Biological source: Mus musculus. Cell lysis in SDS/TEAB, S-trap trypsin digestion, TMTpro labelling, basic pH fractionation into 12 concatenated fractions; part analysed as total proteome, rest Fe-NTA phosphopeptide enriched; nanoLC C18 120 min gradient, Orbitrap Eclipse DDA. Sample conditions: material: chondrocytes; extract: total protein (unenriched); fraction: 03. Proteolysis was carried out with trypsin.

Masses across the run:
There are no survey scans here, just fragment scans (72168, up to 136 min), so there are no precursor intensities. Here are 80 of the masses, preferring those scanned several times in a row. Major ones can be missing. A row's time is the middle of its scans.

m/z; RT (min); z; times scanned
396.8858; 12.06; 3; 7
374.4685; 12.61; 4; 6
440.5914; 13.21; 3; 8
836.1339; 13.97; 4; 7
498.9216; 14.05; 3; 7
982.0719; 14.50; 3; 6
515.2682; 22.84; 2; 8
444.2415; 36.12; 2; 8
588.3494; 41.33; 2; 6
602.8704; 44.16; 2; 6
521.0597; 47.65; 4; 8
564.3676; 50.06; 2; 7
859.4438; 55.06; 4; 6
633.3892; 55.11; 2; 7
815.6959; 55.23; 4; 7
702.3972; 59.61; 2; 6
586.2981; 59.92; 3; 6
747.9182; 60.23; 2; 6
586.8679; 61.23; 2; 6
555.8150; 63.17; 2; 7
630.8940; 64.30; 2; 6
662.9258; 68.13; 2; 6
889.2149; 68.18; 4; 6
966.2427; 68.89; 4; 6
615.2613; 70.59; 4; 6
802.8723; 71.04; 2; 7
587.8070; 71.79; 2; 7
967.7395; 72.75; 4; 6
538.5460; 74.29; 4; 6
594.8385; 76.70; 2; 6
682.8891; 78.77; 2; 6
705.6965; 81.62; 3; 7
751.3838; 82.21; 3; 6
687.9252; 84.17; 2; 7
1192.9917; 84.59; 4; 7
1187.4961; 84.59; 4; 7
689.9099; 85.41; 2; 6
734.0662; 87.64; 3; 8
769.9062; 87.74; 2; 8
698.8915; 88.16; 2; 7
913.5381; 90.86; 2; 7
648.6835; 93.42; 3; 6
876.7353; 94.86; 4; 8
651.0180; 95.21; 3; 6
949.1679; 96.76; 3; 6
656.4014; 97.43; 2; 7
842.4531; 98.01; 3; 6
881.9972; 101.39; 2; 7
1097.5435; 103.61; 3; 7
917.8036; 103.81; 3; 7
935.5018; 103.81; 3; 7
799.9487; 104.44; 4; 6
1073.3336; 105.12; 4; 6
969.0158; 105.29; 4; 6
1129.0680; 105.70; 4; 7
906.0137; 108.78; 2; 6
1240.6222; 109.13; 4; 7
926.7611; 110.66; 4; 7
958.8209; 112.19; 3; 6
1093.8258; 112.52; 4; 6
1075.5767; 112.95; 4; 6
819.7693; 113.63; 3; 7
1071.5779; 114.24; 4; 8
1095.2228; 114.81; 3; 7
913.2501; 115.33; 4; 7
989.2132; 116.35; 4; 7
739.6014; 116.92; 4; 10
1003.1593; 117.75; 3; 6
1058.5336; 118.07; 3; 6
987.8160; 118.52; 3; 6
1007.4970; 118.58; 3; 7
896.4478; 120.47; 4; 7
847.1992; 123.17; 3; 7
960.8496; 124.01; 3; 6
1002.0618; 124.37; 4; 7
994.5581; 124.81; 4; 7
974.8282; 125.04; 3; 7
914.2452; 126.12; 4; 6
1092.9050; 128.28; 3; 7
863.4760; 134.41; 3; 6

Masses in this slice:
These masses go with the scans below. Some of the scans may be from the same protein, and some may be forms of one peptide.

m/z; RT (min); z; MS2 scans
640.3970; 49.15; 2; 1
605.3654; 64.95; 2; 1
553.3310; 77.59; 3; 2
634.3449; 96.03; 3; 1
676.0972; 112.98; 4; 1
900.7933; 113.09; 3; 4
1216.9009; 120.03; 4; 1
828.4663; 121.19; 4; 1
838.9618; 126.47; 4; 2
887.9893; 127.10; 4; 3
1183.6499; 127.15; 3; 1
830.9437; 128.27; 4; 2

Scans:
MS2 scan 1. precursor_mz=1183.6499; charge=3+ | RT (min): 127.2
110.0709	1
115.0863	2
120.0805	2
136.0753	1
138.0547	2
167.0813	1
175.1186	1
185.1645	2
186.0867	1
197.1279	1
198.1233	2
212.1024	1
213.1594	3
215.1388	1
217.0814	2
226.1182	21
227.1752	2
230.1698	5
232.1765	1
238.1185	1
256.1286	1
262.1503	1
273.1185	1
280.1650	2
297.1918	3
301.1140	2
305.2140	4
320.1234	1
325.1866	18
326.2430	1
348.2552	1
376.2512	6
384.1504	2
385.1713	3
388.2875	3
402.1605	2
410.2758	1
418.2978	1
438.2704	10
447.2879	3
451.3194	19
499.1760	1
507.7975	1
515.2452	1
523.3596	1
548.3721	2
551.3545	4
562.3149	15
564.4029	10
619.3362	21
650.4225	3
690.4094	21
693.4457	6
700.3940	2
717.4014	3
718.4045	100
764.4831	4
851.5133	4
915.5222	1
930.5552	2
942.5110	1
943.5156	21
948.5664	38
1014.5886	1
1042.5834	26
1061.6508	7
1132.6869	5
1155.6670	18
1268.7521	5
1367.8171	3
Candidate sequences:
  (+304.21)-AADGVPQVIIVLTDGQSEDGFALPSAELK(+304.21) (firm)
From: Collagen alpha-3(VI) chain (Col6a3, E9PWQ3)
Peak assignments:
718.4045 b5
948.5664 y6
1042.5834 b8
226.1182 int PQ
619.3362 b4
690.4094 a5
943.5156 b7
451.3194 y1
325.1866 int VPQ
1155.6670 b9
562.3149 b3
564.4029 y2
438.2704 int PQVI
1061.6508 y7
376.2512 b1
693.4457 y3
1268.7521 b10
1132.6869 y8
305.2140 cleaved tag
551.3545 int PQVII
764.4831 y4
851.5133 y5
385.1713 int PSAE
717.4014 y11-H2O++
650.4225 int PQVIIV
1367.8171 b11
447.2879 b2
213.1594 int VI
402.1605 int TDGQ
217.0814 int TD
930.5552 y6-H2O
700.3940 b5-H2O
120.0805 imm F
301.1140 int DGQ
198.1233 int PQ-CO
185.1645 int VI-CO
227.1752 int II
256.1286 int PSA
197.1279 int VP
186.0867 int GQ
348.2552 a1
273.1185 int GQS
915.5222 a7
326.2430 int VII
1014.5886 a8
215.1388 int LT
238.1185 int PSA-H2O
320.1234 int DGF

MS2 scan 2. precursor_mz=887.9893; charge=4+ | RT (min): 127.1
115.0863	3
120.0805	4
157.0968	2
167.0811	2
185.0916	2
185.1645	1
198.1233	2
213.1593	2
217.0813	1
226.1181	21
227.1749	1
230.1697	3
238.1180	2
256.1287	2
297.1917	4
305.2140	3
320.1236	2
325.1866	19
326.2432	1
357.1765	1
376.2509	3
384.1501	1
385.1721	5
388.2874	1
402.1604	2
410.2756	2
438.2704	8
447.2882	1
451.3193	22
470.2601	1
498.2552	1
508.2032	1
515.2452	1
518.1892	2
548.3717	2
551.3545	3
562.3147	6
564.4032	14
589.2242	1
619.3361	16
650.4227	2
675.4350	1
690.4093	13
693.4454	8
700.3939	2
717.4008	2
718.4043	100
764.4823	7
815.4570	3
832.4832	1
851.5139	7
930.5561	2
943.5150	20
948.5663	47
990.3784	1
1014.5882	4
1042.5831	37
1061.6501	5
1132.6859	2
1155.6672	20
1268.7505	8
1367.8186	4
Same neutral mass as scan 1, in a different charge state and at about the same time. Shared peaks include that scan's y1, y2, y3, y4, y5, y6, y7 and y8.
Candidate sequences:
  (+304.21)-AADGVPQVIIVLTDGQSEDGFALPSAELK(+304.21) (firm)
From: Collagen alpha-3(VI) chain (Col6a3, E9PWQ3)
Peak assignments:
718.4043 b5
948.5663 y6
1042.5831 b8
451.3193 y1
226.1181 int PQ
943.5150 b7
1155.6672 b9
325.1866 int VPQ
619.3361 b4
564.4032 y2
690.4093 a5
693.4454 y3
1268.7505 b10
438.2704 int PQVI
764.4823 y4
851.5139 y5
562.3147 b3
385.1721 int PSAE
1061.6501 y7
120.0805 imm F
1367.8186 b11
1014.5882 a8
551.3545 int PQVII
305.2140 cleaved tag
815.4570 b6
376.2509 b1
238.1180 int PSA-H2O
717.4008 y11-H2O++
256.1287 int PSA
213.1593 int VI
185.0916 int PS
930.5561 y6-H2O
167.0811 int PS-H2O
402.1604 int TDGQ
157.0968 int GV
1132.6859 y8
650.4227 int PQVIIV
320.1236 int DGF
198.1233 int PQ-CO
700.3939 b5-H2O
185.1645 int VI-CO
326.2432 int VII
447.2882 b2
675.4350 y3-H2O
498.2552 int PSAEL
217.0813 int TD
227.1749 int II

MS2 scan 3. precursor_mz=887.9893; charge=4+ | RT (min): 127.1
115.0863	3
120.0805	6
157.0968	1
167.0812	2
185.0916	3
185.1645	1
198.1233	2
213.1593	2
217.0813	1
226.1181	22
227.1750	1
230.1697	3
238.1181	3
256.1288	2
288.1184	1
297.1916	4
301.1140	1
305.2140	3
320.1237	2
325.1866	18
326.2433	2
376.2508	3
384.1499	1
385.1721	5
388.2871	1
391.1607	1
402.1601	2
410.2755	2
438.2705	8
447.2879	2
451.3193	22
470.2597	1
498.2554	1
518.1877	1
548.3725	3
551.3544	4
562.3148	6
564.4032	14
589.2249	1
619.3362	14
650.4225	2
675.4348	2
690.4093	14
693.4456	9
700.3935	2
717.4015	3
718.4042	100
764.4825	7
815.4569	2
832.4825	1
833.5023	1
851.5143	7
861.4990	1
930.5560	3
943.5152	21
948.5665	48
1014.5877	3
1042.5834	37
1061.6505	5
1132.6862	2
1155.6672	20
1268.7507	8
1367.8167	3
Same precursor as scan 2 and at about the same time. Shared peaks include scan 2's y1, y2, y3, y4, y5, y6, y7 and y8.
Candidate sequences:
  (+304.21)-AADGVPQVIIVLTDGQSEDGFALPSAELK(+304.21) (firm)
From: Collagen alpha-3(VI) chain (Col6a3, E9PWQ3)
Peak assignments:
718.4042 b5
948.5665 y6
1042.5834 b8
451.3193 y1
226.1181 int PQ
943.5152 b7
1155.6672 b9
325.1866 int VPQ
564.4032 y2
619.3362 b4
690.4093 a5
693.4456 y3
438.2705 int PQVI
1268.7507 b10
851.5143 y5
764.4825 y4
562.3148 b3
120.0805 imm F
385.1721 int PSAE
1061.6505 y7
551.3544 int PQVII
930.5560 y6-H2O
1014.5877 a8
376.2508 b1
305.2140 cleaved tag
1367.8167 b11
185.0916 int PS
717.4015 y11-H2O++
238.1181 int PSA-H2O
1132.6862 y8
815.4569 b6
447.2879 b2
402.1601 int TDGQ
700.3935 b5-H2O
213.1593 int VI
650.4225 int PQVIIV
167.0812 int PS-H2O
256.1288 int PSA
326.2433 int VII
320.1237 int DGF
675.4348 y3-H2O
198.1233 int PQ-CO
157.0968 int GV
498.2554 int PSAEL
185.1645 int VI-CO
217.0813 int TD
288.1184 int SAE
227.1750 int II
391.1607 int DGFA
833.5023 y5-H2O
301.1140 int DGQ

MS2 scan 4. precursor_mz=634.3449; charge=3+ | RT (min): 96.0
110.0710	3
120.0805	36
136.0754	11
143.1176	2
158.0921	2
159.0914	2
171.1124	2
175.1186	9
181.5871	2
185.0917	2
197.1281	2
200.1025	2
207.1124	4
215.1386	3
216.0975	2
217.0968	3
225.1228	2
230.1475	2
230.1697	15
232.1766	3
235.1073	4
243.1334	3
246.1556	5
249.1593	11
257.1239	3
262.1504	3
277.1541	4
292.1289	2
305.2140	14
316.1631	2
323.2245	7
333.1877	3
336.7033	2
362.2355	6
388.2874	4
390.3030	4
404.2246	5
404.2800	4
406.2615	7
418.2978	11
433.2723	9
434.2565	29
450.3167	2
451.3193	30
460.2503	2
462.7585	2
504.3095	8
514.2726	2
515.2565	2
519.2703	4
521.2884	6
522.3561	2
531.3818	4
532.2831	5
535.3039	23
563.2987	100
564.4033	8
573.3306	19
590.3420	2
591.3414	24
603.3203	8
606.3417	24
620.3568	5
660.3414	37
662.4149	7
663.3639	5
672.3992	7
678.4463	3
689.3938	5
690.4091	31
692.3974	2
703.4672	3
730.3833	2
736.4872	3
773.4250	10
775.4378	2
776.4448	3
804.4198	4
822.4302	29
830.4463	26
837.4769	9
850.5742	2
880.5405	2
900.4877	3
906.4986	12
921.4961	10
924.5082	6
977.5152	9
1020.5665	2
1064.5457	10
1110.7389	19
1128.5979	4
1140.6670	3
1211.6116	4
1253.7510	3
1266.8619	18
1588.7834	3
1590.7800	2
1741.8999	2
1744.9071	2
Candidate sequences:
  (+304.21)-QASVFSFGLGAQAASR (firm)
From: Collagen alpha-3(VI) chain (Col6a3, E9PWQ3)
Peak assignments:
660.3414 y7
120.0805 imm F
690.4091 b4
830.4463 y9
591.3414 b3
573.3306 b3-H2O
305.2140 cleaved tag
906.4986 b6-H2O
773.4250 y8
1064.5457 y11
433.2723 b1
837.4769 b5
977.5152 y10
175.1186 y1
603.3203 y6
504.3095 b2
672.3992 b4-H2O
662.4149 a4
924.5082 b6
532.2831 y5
404.2246 y4
1128.5979 b8
1211.6116 y12
262.1504 y2
257.1239 int GAQ
333.1877 y3
158.0921 y1-NH3
292.1289 int SFG
515.2565 y5-NH3
316.1631 y3-NH3
514.2726 y5-H2O

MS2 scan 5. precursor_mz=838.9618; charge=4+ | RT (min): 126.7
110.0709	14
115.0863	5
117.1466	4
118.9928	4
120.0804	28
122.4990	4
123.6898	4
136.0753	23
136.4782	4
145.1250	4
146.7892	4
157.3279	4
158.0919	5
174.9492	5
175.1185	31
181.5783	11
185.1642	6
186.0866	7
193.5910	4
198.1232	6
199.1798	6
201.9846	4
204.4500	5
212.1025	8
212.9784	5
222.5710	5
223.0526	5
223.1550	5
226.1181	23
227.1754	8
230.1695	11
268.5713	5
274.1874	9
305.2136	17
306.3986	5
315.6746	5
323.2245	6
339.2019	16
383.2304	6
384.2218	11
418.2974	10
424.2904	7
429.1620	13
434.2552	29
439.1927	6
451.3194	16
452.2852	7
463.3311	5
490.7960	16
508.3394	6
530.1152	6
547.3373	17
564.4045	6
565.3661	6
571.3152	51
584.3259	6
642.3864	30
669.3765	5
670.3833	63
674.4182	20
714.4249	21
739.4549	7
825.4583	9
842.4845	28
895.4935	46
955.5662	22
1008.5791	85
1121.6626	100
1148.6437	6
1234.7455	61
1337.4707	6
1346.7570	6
Candidate sequences:
  (+304.21)-EHVPQLLLLLM(+15.99)AGPSEDAYLQAANALVR (firm)
From: Collagen alpha-3(VI) chain (Col6a3, E9PWQ3)
Peak assignments:
1121.6626 b7
1008.5791 b6
670.3833 b3
1234.7455 b8
571.3152 b2
895.4935 b5
175.1185 y1
642.3864 a3
434.2552 b1
842.4845 y8
136.0753 imm Y
226.1181 int PQ
955.5662 y9
714.4249 y7
674.4182 b9++
305.2136 cleaved tag
339.2019 int PQL
110.0709 imm H
429.1620 int PSED
384.2218 b4++
274.1874 y2
825.4583 y8-NH3
227.1754 int LL
186.0866 int AN
452.2852 int PQLL
199.1798 int LL-CO
565.3661 int PQLLL
198.1232 int PQ-CO
158.0919 y1-NH3

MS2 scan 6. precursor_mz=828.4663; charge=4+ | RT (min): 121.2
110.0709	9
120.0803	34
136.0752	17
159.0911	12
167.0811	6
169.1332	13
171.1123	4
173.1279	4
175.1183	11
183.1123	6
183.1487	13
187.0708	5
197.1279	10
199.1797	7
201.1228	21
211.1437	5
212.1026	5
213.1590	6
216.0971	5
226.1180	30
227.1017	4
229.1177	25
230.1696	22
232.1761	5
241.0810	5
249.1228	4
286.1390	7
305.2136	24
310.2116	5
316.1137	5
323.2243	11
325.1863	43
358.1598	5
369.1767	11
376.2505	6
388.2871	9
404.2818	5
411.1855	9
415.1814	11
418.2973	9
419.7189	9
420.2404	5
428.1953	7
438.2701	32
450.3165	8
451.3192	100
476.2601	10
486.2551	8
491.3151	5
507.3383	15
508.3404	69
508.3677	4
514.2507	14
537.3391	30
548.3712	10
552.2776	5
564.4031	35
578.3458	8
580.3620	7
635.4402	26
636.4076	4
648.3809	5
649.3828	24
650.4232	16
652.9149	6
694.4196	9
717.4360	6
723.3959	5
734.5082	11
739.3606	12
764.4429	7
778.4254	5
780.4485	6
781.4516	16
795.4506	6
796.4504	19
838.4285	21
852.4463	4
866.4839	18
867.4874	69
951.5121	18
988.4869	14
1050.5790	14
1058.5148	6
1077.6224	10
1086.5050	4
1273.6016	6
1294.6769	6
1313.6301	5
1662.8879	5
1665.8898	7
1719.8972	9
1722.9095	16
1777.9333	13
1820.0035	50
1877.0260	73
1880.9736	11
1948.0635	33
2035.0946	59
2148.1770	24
Candidate sequences:
  VEEGVPQVLVLISAGPSSDEIRDSVVALK(+304.21) (firm)
From: Collagen alpha-3(VI) chain (Col6a3, E9PWQ3)
Peak assignments:
451.3192 y1
1877.0260 y15
2035.0946 y17
1820.0035 y14
325.1863 int VPQ
564.4031 y2
1948.0635 y16
438.2701 int PQVL
226.1180 int AGP
537.3391 int PQVLV
635.4402 y3
229.1177 b2
305.2136 cleaved tag
2148.1770 y18
838.4285 b8
201.1228 a2
951.5121 b9
650.4232 int PQVLVL
514.2507 b5
1050.5790 b10
739.3606 b7
415.1814 b4
734.5082 y4
486.2551 a5
286.1390 int EGV
717.4360 y10++
652.9149 y9++
216.0971 int SAG
316.1137 int EEG
358.1598 b3

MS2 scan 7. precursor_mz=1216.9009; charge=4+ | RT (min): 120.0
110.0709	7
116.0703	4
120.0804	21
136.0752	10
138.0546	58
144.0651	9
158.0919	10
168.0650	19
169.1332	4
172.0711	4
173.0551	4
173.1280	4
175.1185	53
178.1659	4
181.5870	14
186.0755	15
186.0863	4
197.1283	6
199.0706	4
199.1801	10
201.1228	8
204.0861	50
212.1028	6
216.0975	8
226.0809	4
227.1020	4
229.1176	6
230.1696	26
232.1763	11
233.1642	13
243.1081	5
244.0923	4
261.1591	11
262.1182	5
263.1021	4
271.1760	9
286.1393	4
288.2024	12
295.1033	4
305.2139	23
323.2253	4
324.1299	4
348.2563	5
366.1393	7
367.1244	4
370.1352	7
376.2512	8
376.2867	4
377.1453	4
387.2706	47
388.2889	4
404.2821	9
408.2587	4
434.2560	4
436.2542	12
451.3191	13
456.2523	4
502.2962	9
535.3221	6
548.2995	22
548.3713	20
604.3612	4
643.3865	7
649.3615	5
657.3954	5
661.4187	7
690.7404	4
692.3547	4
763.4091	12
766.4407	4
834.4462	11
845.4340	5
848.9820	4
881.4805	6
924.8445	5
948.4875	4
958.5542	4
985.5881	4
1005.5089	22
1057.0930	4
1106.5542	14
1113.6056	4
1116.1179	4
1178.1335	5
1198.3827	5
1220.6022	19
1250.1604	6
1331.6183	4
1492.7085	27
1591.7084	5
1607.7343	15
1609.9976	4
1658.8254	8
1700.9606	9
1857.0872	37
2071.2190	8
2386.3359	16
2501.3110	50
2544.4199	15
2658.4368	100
Candidate sequences:
  (+304.21)-AGDK(+304.21)ESLK(+304.21)DITAQDSADIIFLIDGSQNTGNANFDVIR (firm)
From: Collagen alpha-3(VI) chain (Col6a3, E9PWQ3)
Peak assignments:
2658.4368 b17
175.1185 y1
387.2706 y3
1857.0872 b9
1492.7085 y14
305.2139 cleaved tag
1005.5089 y9
548.2995 b3
120.0804 imm F
1220.6022 y11
1607.7343 y15
1106.5542 y10
233.1642 int IF-CO
288.2024 y2
763.4091 y6
834.4462 y7
261.1591 int IF
158.0919 y1-NH3
271.1760 y2-NH3
502.2962 y4
216.0975 int SQ
376.2512 b1
201.1228 int SL
2071.2190 b11
661.4187 int LK(+304.21)D
229.1176 int DI
348.2563 a1
657.3954 b10+++
649.3615 y5
262.1182 int NF
243.1081 int QN
263.1021 int FD
286.1393 int IDG
985.5881 b10++
173.0551 int GD
948.4875 y8
244.0923 int QD
172.0711 int GN
173.1280 int SL-CO
186.0863 int NA
377.1453 int NFD

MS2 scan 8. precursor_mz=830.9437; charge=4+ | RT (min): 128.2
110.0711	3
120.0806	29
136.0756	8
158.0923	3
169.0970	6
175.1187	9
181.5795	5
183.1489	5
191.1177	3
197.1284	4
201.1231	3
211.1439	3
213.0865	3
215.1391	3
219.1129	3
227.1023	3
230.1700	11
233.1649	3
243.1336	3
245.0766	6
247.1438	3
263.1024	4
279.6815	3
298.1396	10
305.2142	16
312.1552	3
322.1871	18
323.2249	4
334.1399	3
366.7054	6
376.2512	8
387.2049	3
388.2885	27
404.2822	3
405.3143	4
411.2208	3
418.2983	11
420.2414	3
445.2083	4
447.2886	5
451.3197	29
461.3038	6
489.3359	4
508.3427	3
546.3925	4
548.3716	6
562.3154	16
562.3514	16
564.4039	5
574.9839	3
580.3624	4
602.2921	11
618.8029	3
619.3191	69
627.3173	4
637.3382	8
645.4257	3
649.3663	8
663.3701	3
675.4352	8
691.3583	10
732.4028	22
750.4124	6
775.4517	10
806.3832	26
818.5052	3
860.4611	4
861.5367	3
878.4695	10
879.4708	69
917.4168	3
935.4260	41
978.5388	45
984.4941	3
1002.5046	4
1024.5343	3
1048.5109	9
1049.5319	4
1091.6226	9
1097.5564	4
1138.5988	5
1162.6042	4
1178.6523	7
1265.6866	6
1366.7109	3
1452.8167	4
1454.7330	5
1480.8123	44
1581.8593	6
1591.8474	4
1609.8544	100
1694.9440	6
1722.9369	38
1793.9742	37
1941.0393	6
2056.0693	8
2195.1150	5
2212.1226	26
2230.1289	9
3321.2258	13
Candidate sequences:
  (+304.21)-AADEDELK(+304.21)EIAFDSSLVFIPAEFR (firm)
From: Collagen alpha-3(VI) chain (Col6a3, E9PWQ3)
Peak assignments:
1609.8544 b9
879.4708 y7
619.3191 y5
978.5388 y8
1480.8123 b8
935.4260 b6
1722.9369 b10
1793.9742 b11
120.0806 imm F
2212.1226 b15-H2O
806.3832 b5
732.4028 y6
322.1871 y2
562.3514 int K(+304.21)E
305.2142 cleaved tag
562.3154 b3
602.2921 y5-NH3
691.3583 b4
298.1396 int PAE
175.1187 y1
1091.6226 y9
2230.1289 b15
1048.5109 b7
376.2512 b1
675.4352 int ELK(+304.21)
2056.0693 b13
1178.6523 y10
245.0766 int DE
366.7054 y6++
1581.8593 a9
1265.6866 y11
169.0970 int PA
1694.9440 a10
1941.0393 b12
447.2886 b2
183.1489 int IP-CO
263.1024 int FD
1452.8167 a8
546.3925 int LK(+304.21)
1591.8474 b9-H2O
445.2083 int PAEF
201.1231 int SL
247.1438 int VF
243.1336 int EL
334.1399 int AFD
191.1177 int AF-CO
215.1391 int EL-CO
211.1439 int IP
219.1129 int AF
158.0923 y1-NH3
411.2208 int IPAE
917.4168 b6-H2O

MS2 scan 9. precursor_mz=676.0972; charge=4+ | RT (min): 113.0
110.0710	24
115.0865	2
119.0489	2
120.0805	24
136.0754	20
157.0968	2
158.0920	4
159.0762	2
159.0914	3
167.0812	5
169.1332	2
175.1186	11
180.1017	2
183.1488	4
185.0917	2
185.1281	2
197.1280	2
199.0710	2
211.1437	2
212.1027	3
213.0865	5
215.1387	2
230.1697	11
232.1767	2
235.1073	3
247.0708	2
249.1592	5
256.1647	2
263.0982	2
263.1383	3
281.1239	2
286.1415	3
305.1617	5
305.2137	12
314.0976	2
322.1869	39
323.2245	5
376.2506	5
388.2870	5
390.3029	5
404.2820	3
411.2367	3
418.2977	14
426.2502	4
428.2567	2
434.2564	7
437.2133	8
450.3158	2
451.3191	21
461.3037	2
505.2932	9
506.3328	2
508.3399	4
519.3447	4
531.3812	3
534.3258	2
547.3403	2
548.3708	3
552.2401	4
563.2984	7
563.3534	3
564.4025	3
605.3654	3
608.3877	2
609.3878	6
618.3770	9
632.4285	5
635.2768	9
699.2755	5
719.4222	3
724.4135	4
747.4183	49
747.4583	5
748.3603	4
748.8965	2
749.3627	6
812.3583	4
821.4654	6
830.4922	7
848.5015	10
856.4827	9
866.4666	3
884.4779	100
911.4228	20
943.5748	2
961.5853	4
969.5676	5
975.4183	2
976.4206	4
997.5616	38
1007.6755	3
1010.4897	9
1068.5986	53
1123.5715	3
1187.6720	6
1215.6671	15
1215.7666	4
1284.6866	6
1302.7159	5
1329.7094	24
Candidate sequences:
  (+304.21)-AELEHIAFNPSLVYLM(+15.99)DDFR via the M+1 peak (firm)
From: Collagen alpha-3(VI) chain (Col6a3, E9PWQ3)
Peak assignments:
884.4779 b5
1068.5986 b7
747.4183 b4
322.1869 y2
997.5616 b6
1329.7094 b9
110.0710 imm H
120.0805 imm F
136.0754 imm Y
911.4228 y7-CH4SO
1215.6671 b8
305.2137 cleaved tag
175.1186 y1
618.3770 b3
1010.4897 y8-CH4SO
505.2932 b2
856.4827 a5
635.2768 y5-CH4SO
437.2133 y3
1187.6720 a8
749.3627 y6-CH4SO isotope
376.2506 b1
969.5676 a6
305.1617 y2-NH3
167.0812 int PS-H2O
699.2755 y5
976.4206 y7 isotope
812.3583 y6
748.3603 y6-CH4SO
552.2401 y4
158.0920 y1-NH3
719.4222 a4
212.1027 int NP
263.1383 int VY
1123.5715 b17-H2O++
866.4666 b5-H2O
185.0917 int PS
185.1281 int IA
157.0968 int PS-CO
975.4183 y7

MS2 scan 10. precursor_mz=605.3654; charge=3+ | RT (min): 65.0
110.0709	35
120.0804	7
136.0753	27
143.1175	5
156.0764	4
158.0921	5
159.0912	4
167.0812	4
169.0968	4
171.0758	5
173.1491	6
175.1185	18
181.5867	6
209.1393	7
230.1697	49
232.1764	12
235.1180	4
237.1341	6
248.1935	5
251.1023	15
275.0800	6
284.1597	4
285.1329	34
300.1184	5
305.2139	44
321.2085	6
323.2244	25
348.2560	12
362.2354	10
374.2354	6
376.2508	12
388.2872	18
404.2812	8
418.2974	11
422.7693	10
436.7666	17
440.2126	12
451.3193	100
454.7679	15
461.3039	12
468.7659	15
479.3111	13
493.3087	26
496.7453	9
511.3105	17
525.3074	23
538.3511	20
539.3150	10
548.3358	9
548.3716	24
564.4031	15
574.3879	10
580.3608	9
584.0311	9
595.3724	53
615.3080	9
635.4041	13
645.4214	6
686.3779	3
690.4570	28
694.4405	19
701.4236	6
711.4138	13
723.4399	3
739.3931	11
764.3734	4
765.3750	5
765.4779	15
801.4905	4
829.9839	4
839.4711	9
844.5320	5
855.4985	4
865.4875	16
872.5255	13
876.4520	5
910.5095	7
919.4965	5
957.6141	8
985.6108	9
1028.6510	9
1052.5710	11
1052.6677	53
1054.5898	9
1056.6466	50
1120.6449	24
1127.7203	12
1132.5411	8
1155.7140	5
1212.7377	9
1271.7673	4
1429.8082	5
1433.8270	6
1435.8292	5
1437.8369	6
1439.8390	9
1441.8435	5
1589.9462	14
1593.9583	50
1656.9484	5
Candidate sequences:
  (+304.21)-RGSIM(+15.99)ALAVGSK(+304.21) (firm)
From: Collagen alpha-3(VI) chain (Col6a3, E9PWQ3)
Peak assignments:
451.3193 y1
595.3724 y3
1056.6466 b8-CH4SO
305.2139 cleaved tag
1120.6449 b8
525.3074 b7++
538.3511 y2
694.4405 y4
865.4875 b5
765.4779 y5
468.7659 b6++
872.5255 b6-CH4SO
985.6108 b7-CH4SO
584.0311 precursor-CH4SO+++
1212.7377 b10-CH4SO
701.4236 b4-NH3
374.2354 y5-H2O++
1155.7140 b9-CH4SO
919.4965 b6-NH3
801.4905 b5-CH4SO

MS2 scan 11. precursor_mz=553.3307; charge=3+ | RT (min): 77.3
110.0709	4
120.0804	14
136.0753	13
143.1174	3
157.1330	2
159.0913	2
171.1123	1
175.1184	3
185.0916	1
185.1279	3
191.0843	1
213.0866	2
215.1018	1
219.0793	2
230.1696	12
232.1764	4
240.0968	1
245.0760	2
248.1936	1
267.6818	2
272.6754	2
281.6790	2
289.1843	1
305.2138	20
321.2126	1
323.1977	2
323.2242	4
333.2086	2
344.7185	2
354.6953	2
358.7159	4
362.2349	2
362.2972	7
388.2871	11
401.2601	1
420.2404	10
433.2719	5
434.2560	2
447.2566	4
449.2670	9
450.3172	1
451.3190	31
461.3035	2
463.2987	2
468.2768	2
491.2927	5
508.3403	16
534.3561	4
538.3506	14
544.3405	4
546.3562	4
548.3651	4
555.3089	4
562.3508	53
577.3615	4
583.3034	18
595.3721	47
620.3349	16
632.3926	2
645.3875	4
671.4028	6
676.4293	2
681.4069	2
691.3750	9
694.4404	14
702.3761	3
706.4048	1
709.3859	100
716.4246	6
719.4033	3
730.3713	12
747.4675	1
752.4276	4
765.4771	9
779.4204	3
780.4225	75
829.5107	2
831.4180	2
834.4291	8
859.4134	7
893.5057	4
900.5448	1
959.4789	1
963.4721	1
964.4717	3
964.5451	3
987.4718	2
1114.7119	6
Compared with scan 10, the neutral mass is about 156.10 Da lighter. Recurring here: that scan's y1, y2, y3, y4 and y5. Moved by the same mass: scan 10's b5 to 709.3859 (b4 here), b8 to 964.5451 (b7 here).
Candidate sequences:
  (+304.21)-GSIM(+15.99)ALAVGSK(+304.21) (firm)
From: Collagen alpha-3(VI) chain (Col6a3, E9PWQ3)
Peak assignments:
709.3859 b4
780.4225 b5
562.3508 b3
595.3721 y3
451.3190 y1
305.2138 cleaved tag
694.4404 y4
538.3506 y2
691.3750 b4-H2O
765.4771 y5
449.2670 b2
716.4246 b5-CH4SO
645.3875 b4-CH4SO
752.4276 a5
534.3561 a3
577.3615 y3-H2O
544.3405 b3-H2O
893.5057 b6
964.5451 b7
185.1279 int AL
143.1174 int AV-CO
362.2349 b1
219.0793 int M(+15.99)A
157.1330 int AL-CO
676.4293 y4-H2O
829.5107 b6-CH4SO
171.1123 int AV
900.5448 b7-CH4SO
747.4675 y5-H2O
191.0843 int M(+15.99)A-CO
289.1843 y3-H2O++

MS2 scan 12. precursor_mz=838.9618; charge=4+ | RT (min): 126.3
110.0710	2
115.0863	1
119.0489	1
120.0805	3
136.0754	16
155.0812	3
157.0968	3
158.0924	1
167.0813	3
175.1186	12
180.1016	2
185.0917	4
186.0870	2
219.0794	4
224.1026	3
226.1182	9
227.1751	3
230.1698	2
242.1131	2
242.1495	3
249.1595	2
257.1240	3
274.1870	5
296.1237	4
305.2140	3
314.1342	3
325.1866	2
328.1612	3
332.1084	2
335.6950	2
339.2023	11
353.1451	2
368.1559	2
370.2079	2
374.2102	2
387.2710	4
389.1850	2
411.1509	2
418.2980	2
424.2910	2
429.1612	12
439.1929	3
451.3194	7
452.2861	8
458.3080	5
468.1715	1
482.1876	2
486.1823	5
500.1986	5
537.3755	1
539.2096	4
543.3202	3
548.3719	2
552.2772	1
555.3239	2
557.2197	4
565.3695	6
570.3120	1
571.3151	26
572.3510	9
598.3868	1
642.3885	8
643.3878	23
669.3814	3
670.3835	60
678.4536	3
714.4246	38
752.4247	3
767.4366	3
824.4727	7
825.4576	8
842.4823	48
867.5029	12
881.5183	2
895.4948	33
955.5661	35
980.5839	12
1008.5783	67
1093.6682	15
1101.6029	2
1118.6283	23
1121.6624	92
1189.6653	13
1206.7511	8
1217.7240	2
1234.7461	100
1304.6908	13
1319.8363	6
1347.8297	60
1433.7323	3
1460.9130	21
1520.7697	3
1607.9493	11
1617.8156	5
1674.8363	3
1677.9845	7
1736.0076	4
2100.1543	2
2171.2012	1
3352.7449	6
The same precursor as scan 5 and at about the same time. The peaks in common include scan 5's b6, b7, b8, y1, y2, y7, y8 and y9.
Candidate sequences:
  (+304.21)-EHVPQLLLLLM(+15.99)AGPSEDAYLQAANALVR (firm)
From: Collagen alpha-3(VI) chain (Col6a3, E9PWQ3)
Peak assignments:
1234.7461 b8
1121.6624 b7
1008.5783 b6
670.3835 b3
1347.8297 b9
842.4823 y8
714.4246 y7
955.5661 y9
895.4948 b5
571.3151 b2
1118.6283 y10
643.3878 y6
1460.9130 b10
136.0754 imm Y
1093.6682 a7
1189.6653 y11
1304.6908 y12
867.5029 a5
175.1186 y1
429.1612 int PSED
980.5839 a6
339.2023 int PQL
1607.9493 b11
226.1182 int PQ
572.3510 y5
825.4576 y8-NH3
642.3885 a3
1206.7511 a8
452.2861 int PQLL
565.3695 int PQLLL
1319.8363 a9
1617.8156 y15
274.1870 y2
458.3080 y4
500.1986 int PSEDA
1736.0076 b13
387.2710 y3
185.0917 int PS
296.1237 int PSE-H2O
219.0794 int M(+15.99)A
1433.7323 y13
678.4536 int PQLLLL
1520.7697 y14
767.4366 b4
543.3202 a2
157.0968 int PS-CO
242.1495 int QL
314.1342 int PSE
167.0813 int PS-H2O
227.1751 int LL
257.1240 int AAN
224.1026 int GPS-H2O
328.1612 int AANA
1674.8363 y16
305.2140 cleaved tag
155.0812 int GP
335.6950 b3++
186.0870 int AN
374.2102 int LLM(+15.99)
332.1084 int SED
1101.6029 y10-NH3
242.1131 int GPS
325.1866 int VPQ
1217.7240 b8-NH3
2100.1543 b17-CH4SO
555.3239 y5-NH3
110.0710 imm H
370.2079 int ANAL
389.1850 int LM(+15.99)AG
158.0924 y1-NH3
2171.2012 b18-CH4SO

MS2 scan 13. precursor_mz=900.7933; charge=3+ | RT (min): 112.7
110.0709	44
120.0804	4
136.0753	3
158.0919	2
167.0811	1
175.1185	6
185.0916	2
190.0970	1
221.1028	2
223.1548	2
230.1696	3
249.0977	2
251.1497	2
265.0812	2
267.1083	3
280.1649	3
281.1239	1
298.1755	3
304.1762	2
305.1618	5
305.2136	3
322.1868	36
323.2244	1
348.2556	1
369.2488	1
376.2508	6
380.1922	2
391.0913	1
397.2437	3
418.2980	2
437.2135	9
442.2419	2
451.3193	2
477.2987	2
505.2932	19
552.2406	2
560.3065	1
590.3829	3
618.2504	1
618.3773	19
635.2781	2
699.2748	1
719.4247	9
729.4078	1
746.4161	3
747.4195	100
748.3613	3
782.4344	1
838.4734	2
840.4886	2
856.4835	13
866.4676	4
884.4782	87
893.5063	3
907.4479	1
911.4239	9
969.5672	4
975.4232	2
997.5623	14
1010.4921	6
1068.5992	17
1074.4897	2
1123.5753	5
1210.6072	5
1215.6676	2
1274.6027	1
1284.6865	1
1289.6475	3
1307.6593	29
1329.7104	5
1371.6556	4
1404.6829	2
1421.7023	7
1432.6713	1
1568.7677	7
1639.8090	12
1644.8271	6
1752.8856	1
Candidate sequences:
  (+304.21)-AELEHIAFNPSLVYLM(+15.99)DDFR (firm)
From: Collagen alpha-3(VI) chain (Col6a3, E9PWQ3)
Peak assignments:
747.4195 b4
884.4782 b5
110.0709 imm H
322.1868 y2
1307.6593 y11-CH4SO
618.3773 b3
505.2932 b2
1068.5992 b7
997.5623 b6
856.4835 a5
1639.8090 y14-CH4SO
911.4239 y7-CH4SO
437.2135 y3
719.4247 a4
1421.7023 y12-CH4SO
1568.7677 y13-CH4SO
1010.4921 y8-CH4SO
175.1185 y1
376.2508 b1
1123.5753 b17-H2O++
1210.6072 y10-CH4SO
305.1618 y2-NH3
1329.7104 b9
866.4676 b5-H2O
120.0804 imm F
1371.6556 y11
969.5672 a6
267.1083 int EH
305.2136 cleaved tag
298.1755 int PSL
590.3829 a3
280.1649 int PSL-H2O
136.0753 imm Y
748.3613 y6-CH4SO
397.2437 int PSLV
635.2781 y5-CH4SO
552.2406 y4
223.1548 int HI-CO
249.0977 int EH-H2O
477.2987 a2
975.4232 y7
185.0916 int PS
1215.6676 b8
158.0919 y1-NH3
380.1922 int LEH
1074.4897 y8
304.1762 y2-H2O
251.1497 int HI
167.0811 int PS-H2O
1752.8856 y15-CH4SO
729.4078 b4-H2O
1274.6027 y10
699.2748 y5
348.2556 a1
560.3065 int PSLVY

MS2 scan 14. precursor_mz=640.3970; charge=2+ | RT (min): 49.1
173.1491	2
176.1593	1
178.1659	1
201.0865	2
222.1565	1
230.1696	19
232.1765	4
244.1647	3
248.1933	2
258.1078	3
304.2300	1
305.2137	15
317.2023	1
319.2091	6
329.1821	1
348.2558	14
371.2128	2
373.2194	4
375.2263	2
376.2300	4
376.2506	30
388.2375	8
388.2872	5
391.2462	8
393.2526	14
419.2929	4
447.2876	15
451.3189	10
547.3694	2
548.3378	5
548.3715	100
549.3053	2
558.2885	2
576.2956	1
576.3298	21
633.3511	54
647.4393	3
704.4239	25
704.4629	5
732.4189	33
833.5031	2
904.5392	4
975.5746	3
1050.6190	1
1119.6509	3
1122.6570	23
Candidate sequences:
  (+304.21)-AAEGVPK(+304.21) (firm)
From: Collagen alpha-3(VI) chain (Col6a3, E9PWQ3)
Peak assignments:
548.3715 y2
633.3511 b4
732.4189 b5
376.2506 b1
704.4239 a5
576.3298 b3
305.2137 cleaved tag
447.2876 b2
348.2558 a1
451.3189 y1
548.3378 a3
704.4629 y4
419.2929 a2
904.5392 y6
258.1078 int AEG
647.4393 y3
201.0865 int AE
833.5031 y5

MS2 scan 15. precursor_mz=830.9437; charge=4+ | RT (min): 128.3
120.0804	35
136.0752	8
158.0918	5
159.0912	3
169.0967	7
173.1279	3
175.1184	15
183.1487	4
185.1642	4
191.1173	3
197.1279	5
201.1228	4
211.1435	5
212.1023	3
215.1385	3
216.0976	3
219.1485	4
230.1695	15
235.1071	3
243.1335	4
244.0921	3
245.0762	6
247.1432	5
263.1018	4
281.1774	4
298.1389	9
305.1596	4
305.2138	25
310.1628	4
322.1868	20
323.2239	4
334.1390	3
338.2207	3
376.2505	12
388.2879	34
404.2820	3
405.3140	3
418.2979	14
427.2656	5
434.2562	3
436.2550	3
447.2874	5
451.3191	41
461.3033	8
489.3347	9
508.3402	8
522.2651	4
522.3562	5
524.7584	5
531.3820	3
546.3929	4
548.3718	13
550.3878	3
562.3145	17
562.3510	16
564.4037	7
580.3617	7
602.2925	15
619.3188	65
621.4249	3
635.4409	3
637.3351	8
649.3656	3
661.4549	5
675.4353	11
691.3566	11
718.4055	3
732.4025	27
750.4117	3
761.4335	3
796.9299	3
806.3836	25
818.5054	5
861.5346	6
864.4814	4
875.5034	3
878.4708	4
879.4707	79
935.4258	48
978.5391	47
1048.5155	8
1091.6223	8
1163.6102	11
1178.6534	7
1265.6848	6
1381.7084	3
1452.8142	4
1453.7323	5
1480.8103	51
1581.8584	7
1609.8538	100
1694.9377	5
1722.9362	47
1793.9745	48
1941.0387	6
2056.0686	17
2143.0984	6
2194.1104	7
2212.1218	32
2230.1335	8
Same precursor as scan 8 and at about the same time. Shared peaks include that scan's y2, y5, y6, y7, y8, y9, y10 and y11.
Candidate sequences:
  (+304.21)-AADEDELK(+304.21)EIAFDSSLVFIPAEFR (firm)
From: Collagen alpha-3(VI) chain (Col6a3, E9PWQ3)
Peak assignments:
1609.8538 b9
879.4707 y7
619.3188 y5
1480.8103 b8
1793.9745 b11
935.4258 b6
1722.9362 b10
978.5391 y8
120.0804 imm F
2212.1218 b15-H2O
732.4025 y6
305.2138 cleaved tag
806.3836 b5
322.1868 y2
2056.0686 b13
562.3145 b3
562.3510 int K(+304.21)E
602.2925 y5-NH3
175.1184 y1
376.2505 b1
691.3566 b4
675.4353 int ELK(+304.21)
298.1389 int PAE
1091.6223 y9
1048.5155 b7
2230.1335 b15
169.0967 int PA
1178.6534 y10
1581.8584 a9
1941.0387 b12
245.0762 int DE
1265.6848 y11
2143.0984 b14
211.1435 int IP
158.0918 y1-NH3
447.2874 b2
247.1432 int VF
1694.9377 a10
263.1018 int FD
546.3929 int LK(+304.21)
201.1228 int SL
310.1628 y5++
1452.8142 a8
183.1487 int IP-CO
219.1485 int VF-CO
243.1335 int EL
522.2651 y4
305.1596 y2-NH3
173.1279 int SL-CO
334.1390 int AFD
235.1071 int FD-CO
215.1385 int EL-CO

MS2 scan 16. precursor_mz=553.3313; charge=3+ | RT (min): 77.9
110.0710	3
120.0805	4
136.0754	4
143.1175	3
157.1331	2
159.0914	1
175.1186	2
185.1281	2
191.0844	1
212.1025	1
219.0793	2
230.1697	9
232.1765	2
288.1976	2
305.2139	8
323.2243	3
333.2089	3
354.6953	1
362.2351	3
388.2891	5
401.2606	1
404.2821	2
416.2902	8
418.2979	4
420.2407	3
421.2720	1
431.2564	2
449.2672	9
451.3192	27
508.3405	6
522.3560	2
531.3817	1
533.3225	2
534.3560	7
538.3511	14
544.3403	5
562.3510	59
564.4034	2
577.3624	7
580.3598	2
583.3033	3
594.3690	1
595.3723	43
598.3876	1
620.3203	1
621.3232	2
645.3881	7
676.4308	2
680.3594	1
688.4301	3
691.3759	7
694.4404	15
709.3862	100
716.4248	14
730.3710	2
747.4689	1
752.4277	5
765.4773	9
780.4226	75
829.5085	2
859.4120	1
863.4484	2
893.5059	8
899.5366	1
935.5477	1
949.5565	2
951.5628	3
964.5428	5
Same precursor as scan 11. The peaks in common include scan 11's b5, b6, b7, y1, y2, y3, y4 and y5.
Candidate sequences:
  (+304.21)-GSIM(+15.99)ALAVGSK(+304.21) (firm)
From: Collagen alpha-3(VI) chain (Col6a3, E9PWQ3)
Peak assignments:
709.3862 b4
780.4226 b5
562.3510 b3
595.3723 y3
451.3192 y1
694.4404 y4
538.3511 y2
716.4248 b5-CH4SO
449.2672 b2
765.4773 y5
305.2139 cleaved tag
893.5059 b6
534.3560 a3
645.3881 b4-CH4SO
691.3759 b4-H2O
577.3624 y3-H2O
752.4277 a5
964.5428 b7
544.3403 b3-H2O
362.2351 b1
829.5085 b6-CH4SO
157.1331 int AL-CO
676.4308 y4-H2O
185.1281 int AL
219.0793 int M(+15.99)A
431.2564 b2-H2O
191.0844 int M(+15.99)A-CO
747.4689 y5-H2O
421.2720 a2

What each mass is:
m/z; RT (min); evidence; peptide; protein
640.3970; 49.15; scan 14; (+304.21)-AAEGVPK(+304.21); Col6a3
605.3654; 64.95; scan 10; (+304.21)-RGSIM(+15.99)ALAVGSK(+304.21); Col6a3
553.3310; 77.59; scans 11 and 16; (+304.21)-GSIM(+15.99)ALAVGSK(+304.21); Col6a3
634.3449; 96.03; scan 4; (+304.21)-QASVFSFGLGAQAASR; Col6a3
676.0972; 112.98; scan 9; (+304.21)-AELEHIAFNPSLVYLM(+15.99)DDFR via the M+1 peak; Col6a3
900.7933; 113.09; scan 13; (+304.21)-AELEHIAFNPSLVYLM(+15.99)DDFR; Col6a3
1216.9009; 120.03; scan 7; (+304.21)-AGDK(+304.21)ESLK(+304.21)DITAQDSADIIFLIDGSQNTGNANFDVIR; Col6a3
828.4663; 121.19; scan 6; VEEGVPQVLVLISAGPSSDEIRDSVVALK(+304.21); Col6a3
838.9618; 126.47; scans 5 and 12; (+304.21)-EHVPQLLLLLM(+15.99)AGPSEDAYLQAANALVR; Col6a3
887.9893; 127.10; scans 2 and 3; (+304.21)-AADGVPQVIIVLTDGQSEDGFALPSAELK(+304.21); Col6a3
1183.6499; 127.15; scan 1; (+304.21)-AADGVPQVIIVLTDGQSEDGFALPSAELK(+304.21); Col6a3
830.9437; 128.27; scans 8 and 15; (+304.21)-AADEDELK(+304.21)EIAFDSSLVFIPAEFR; Col6a3

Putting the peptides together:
- Scans 1, 2, 3, 4, 5, 6, 7, 8, 9, 10, 11, 12, 13, 14, 15 and 16: 10 peptides of Collagen alpha-3(VI) chain (Col6a3, E9PWQ3). These scans cover residues 137-165, 225-261, 341-385, 544-550, 573-608, 740-767 and 783-802 of its 3284 residues.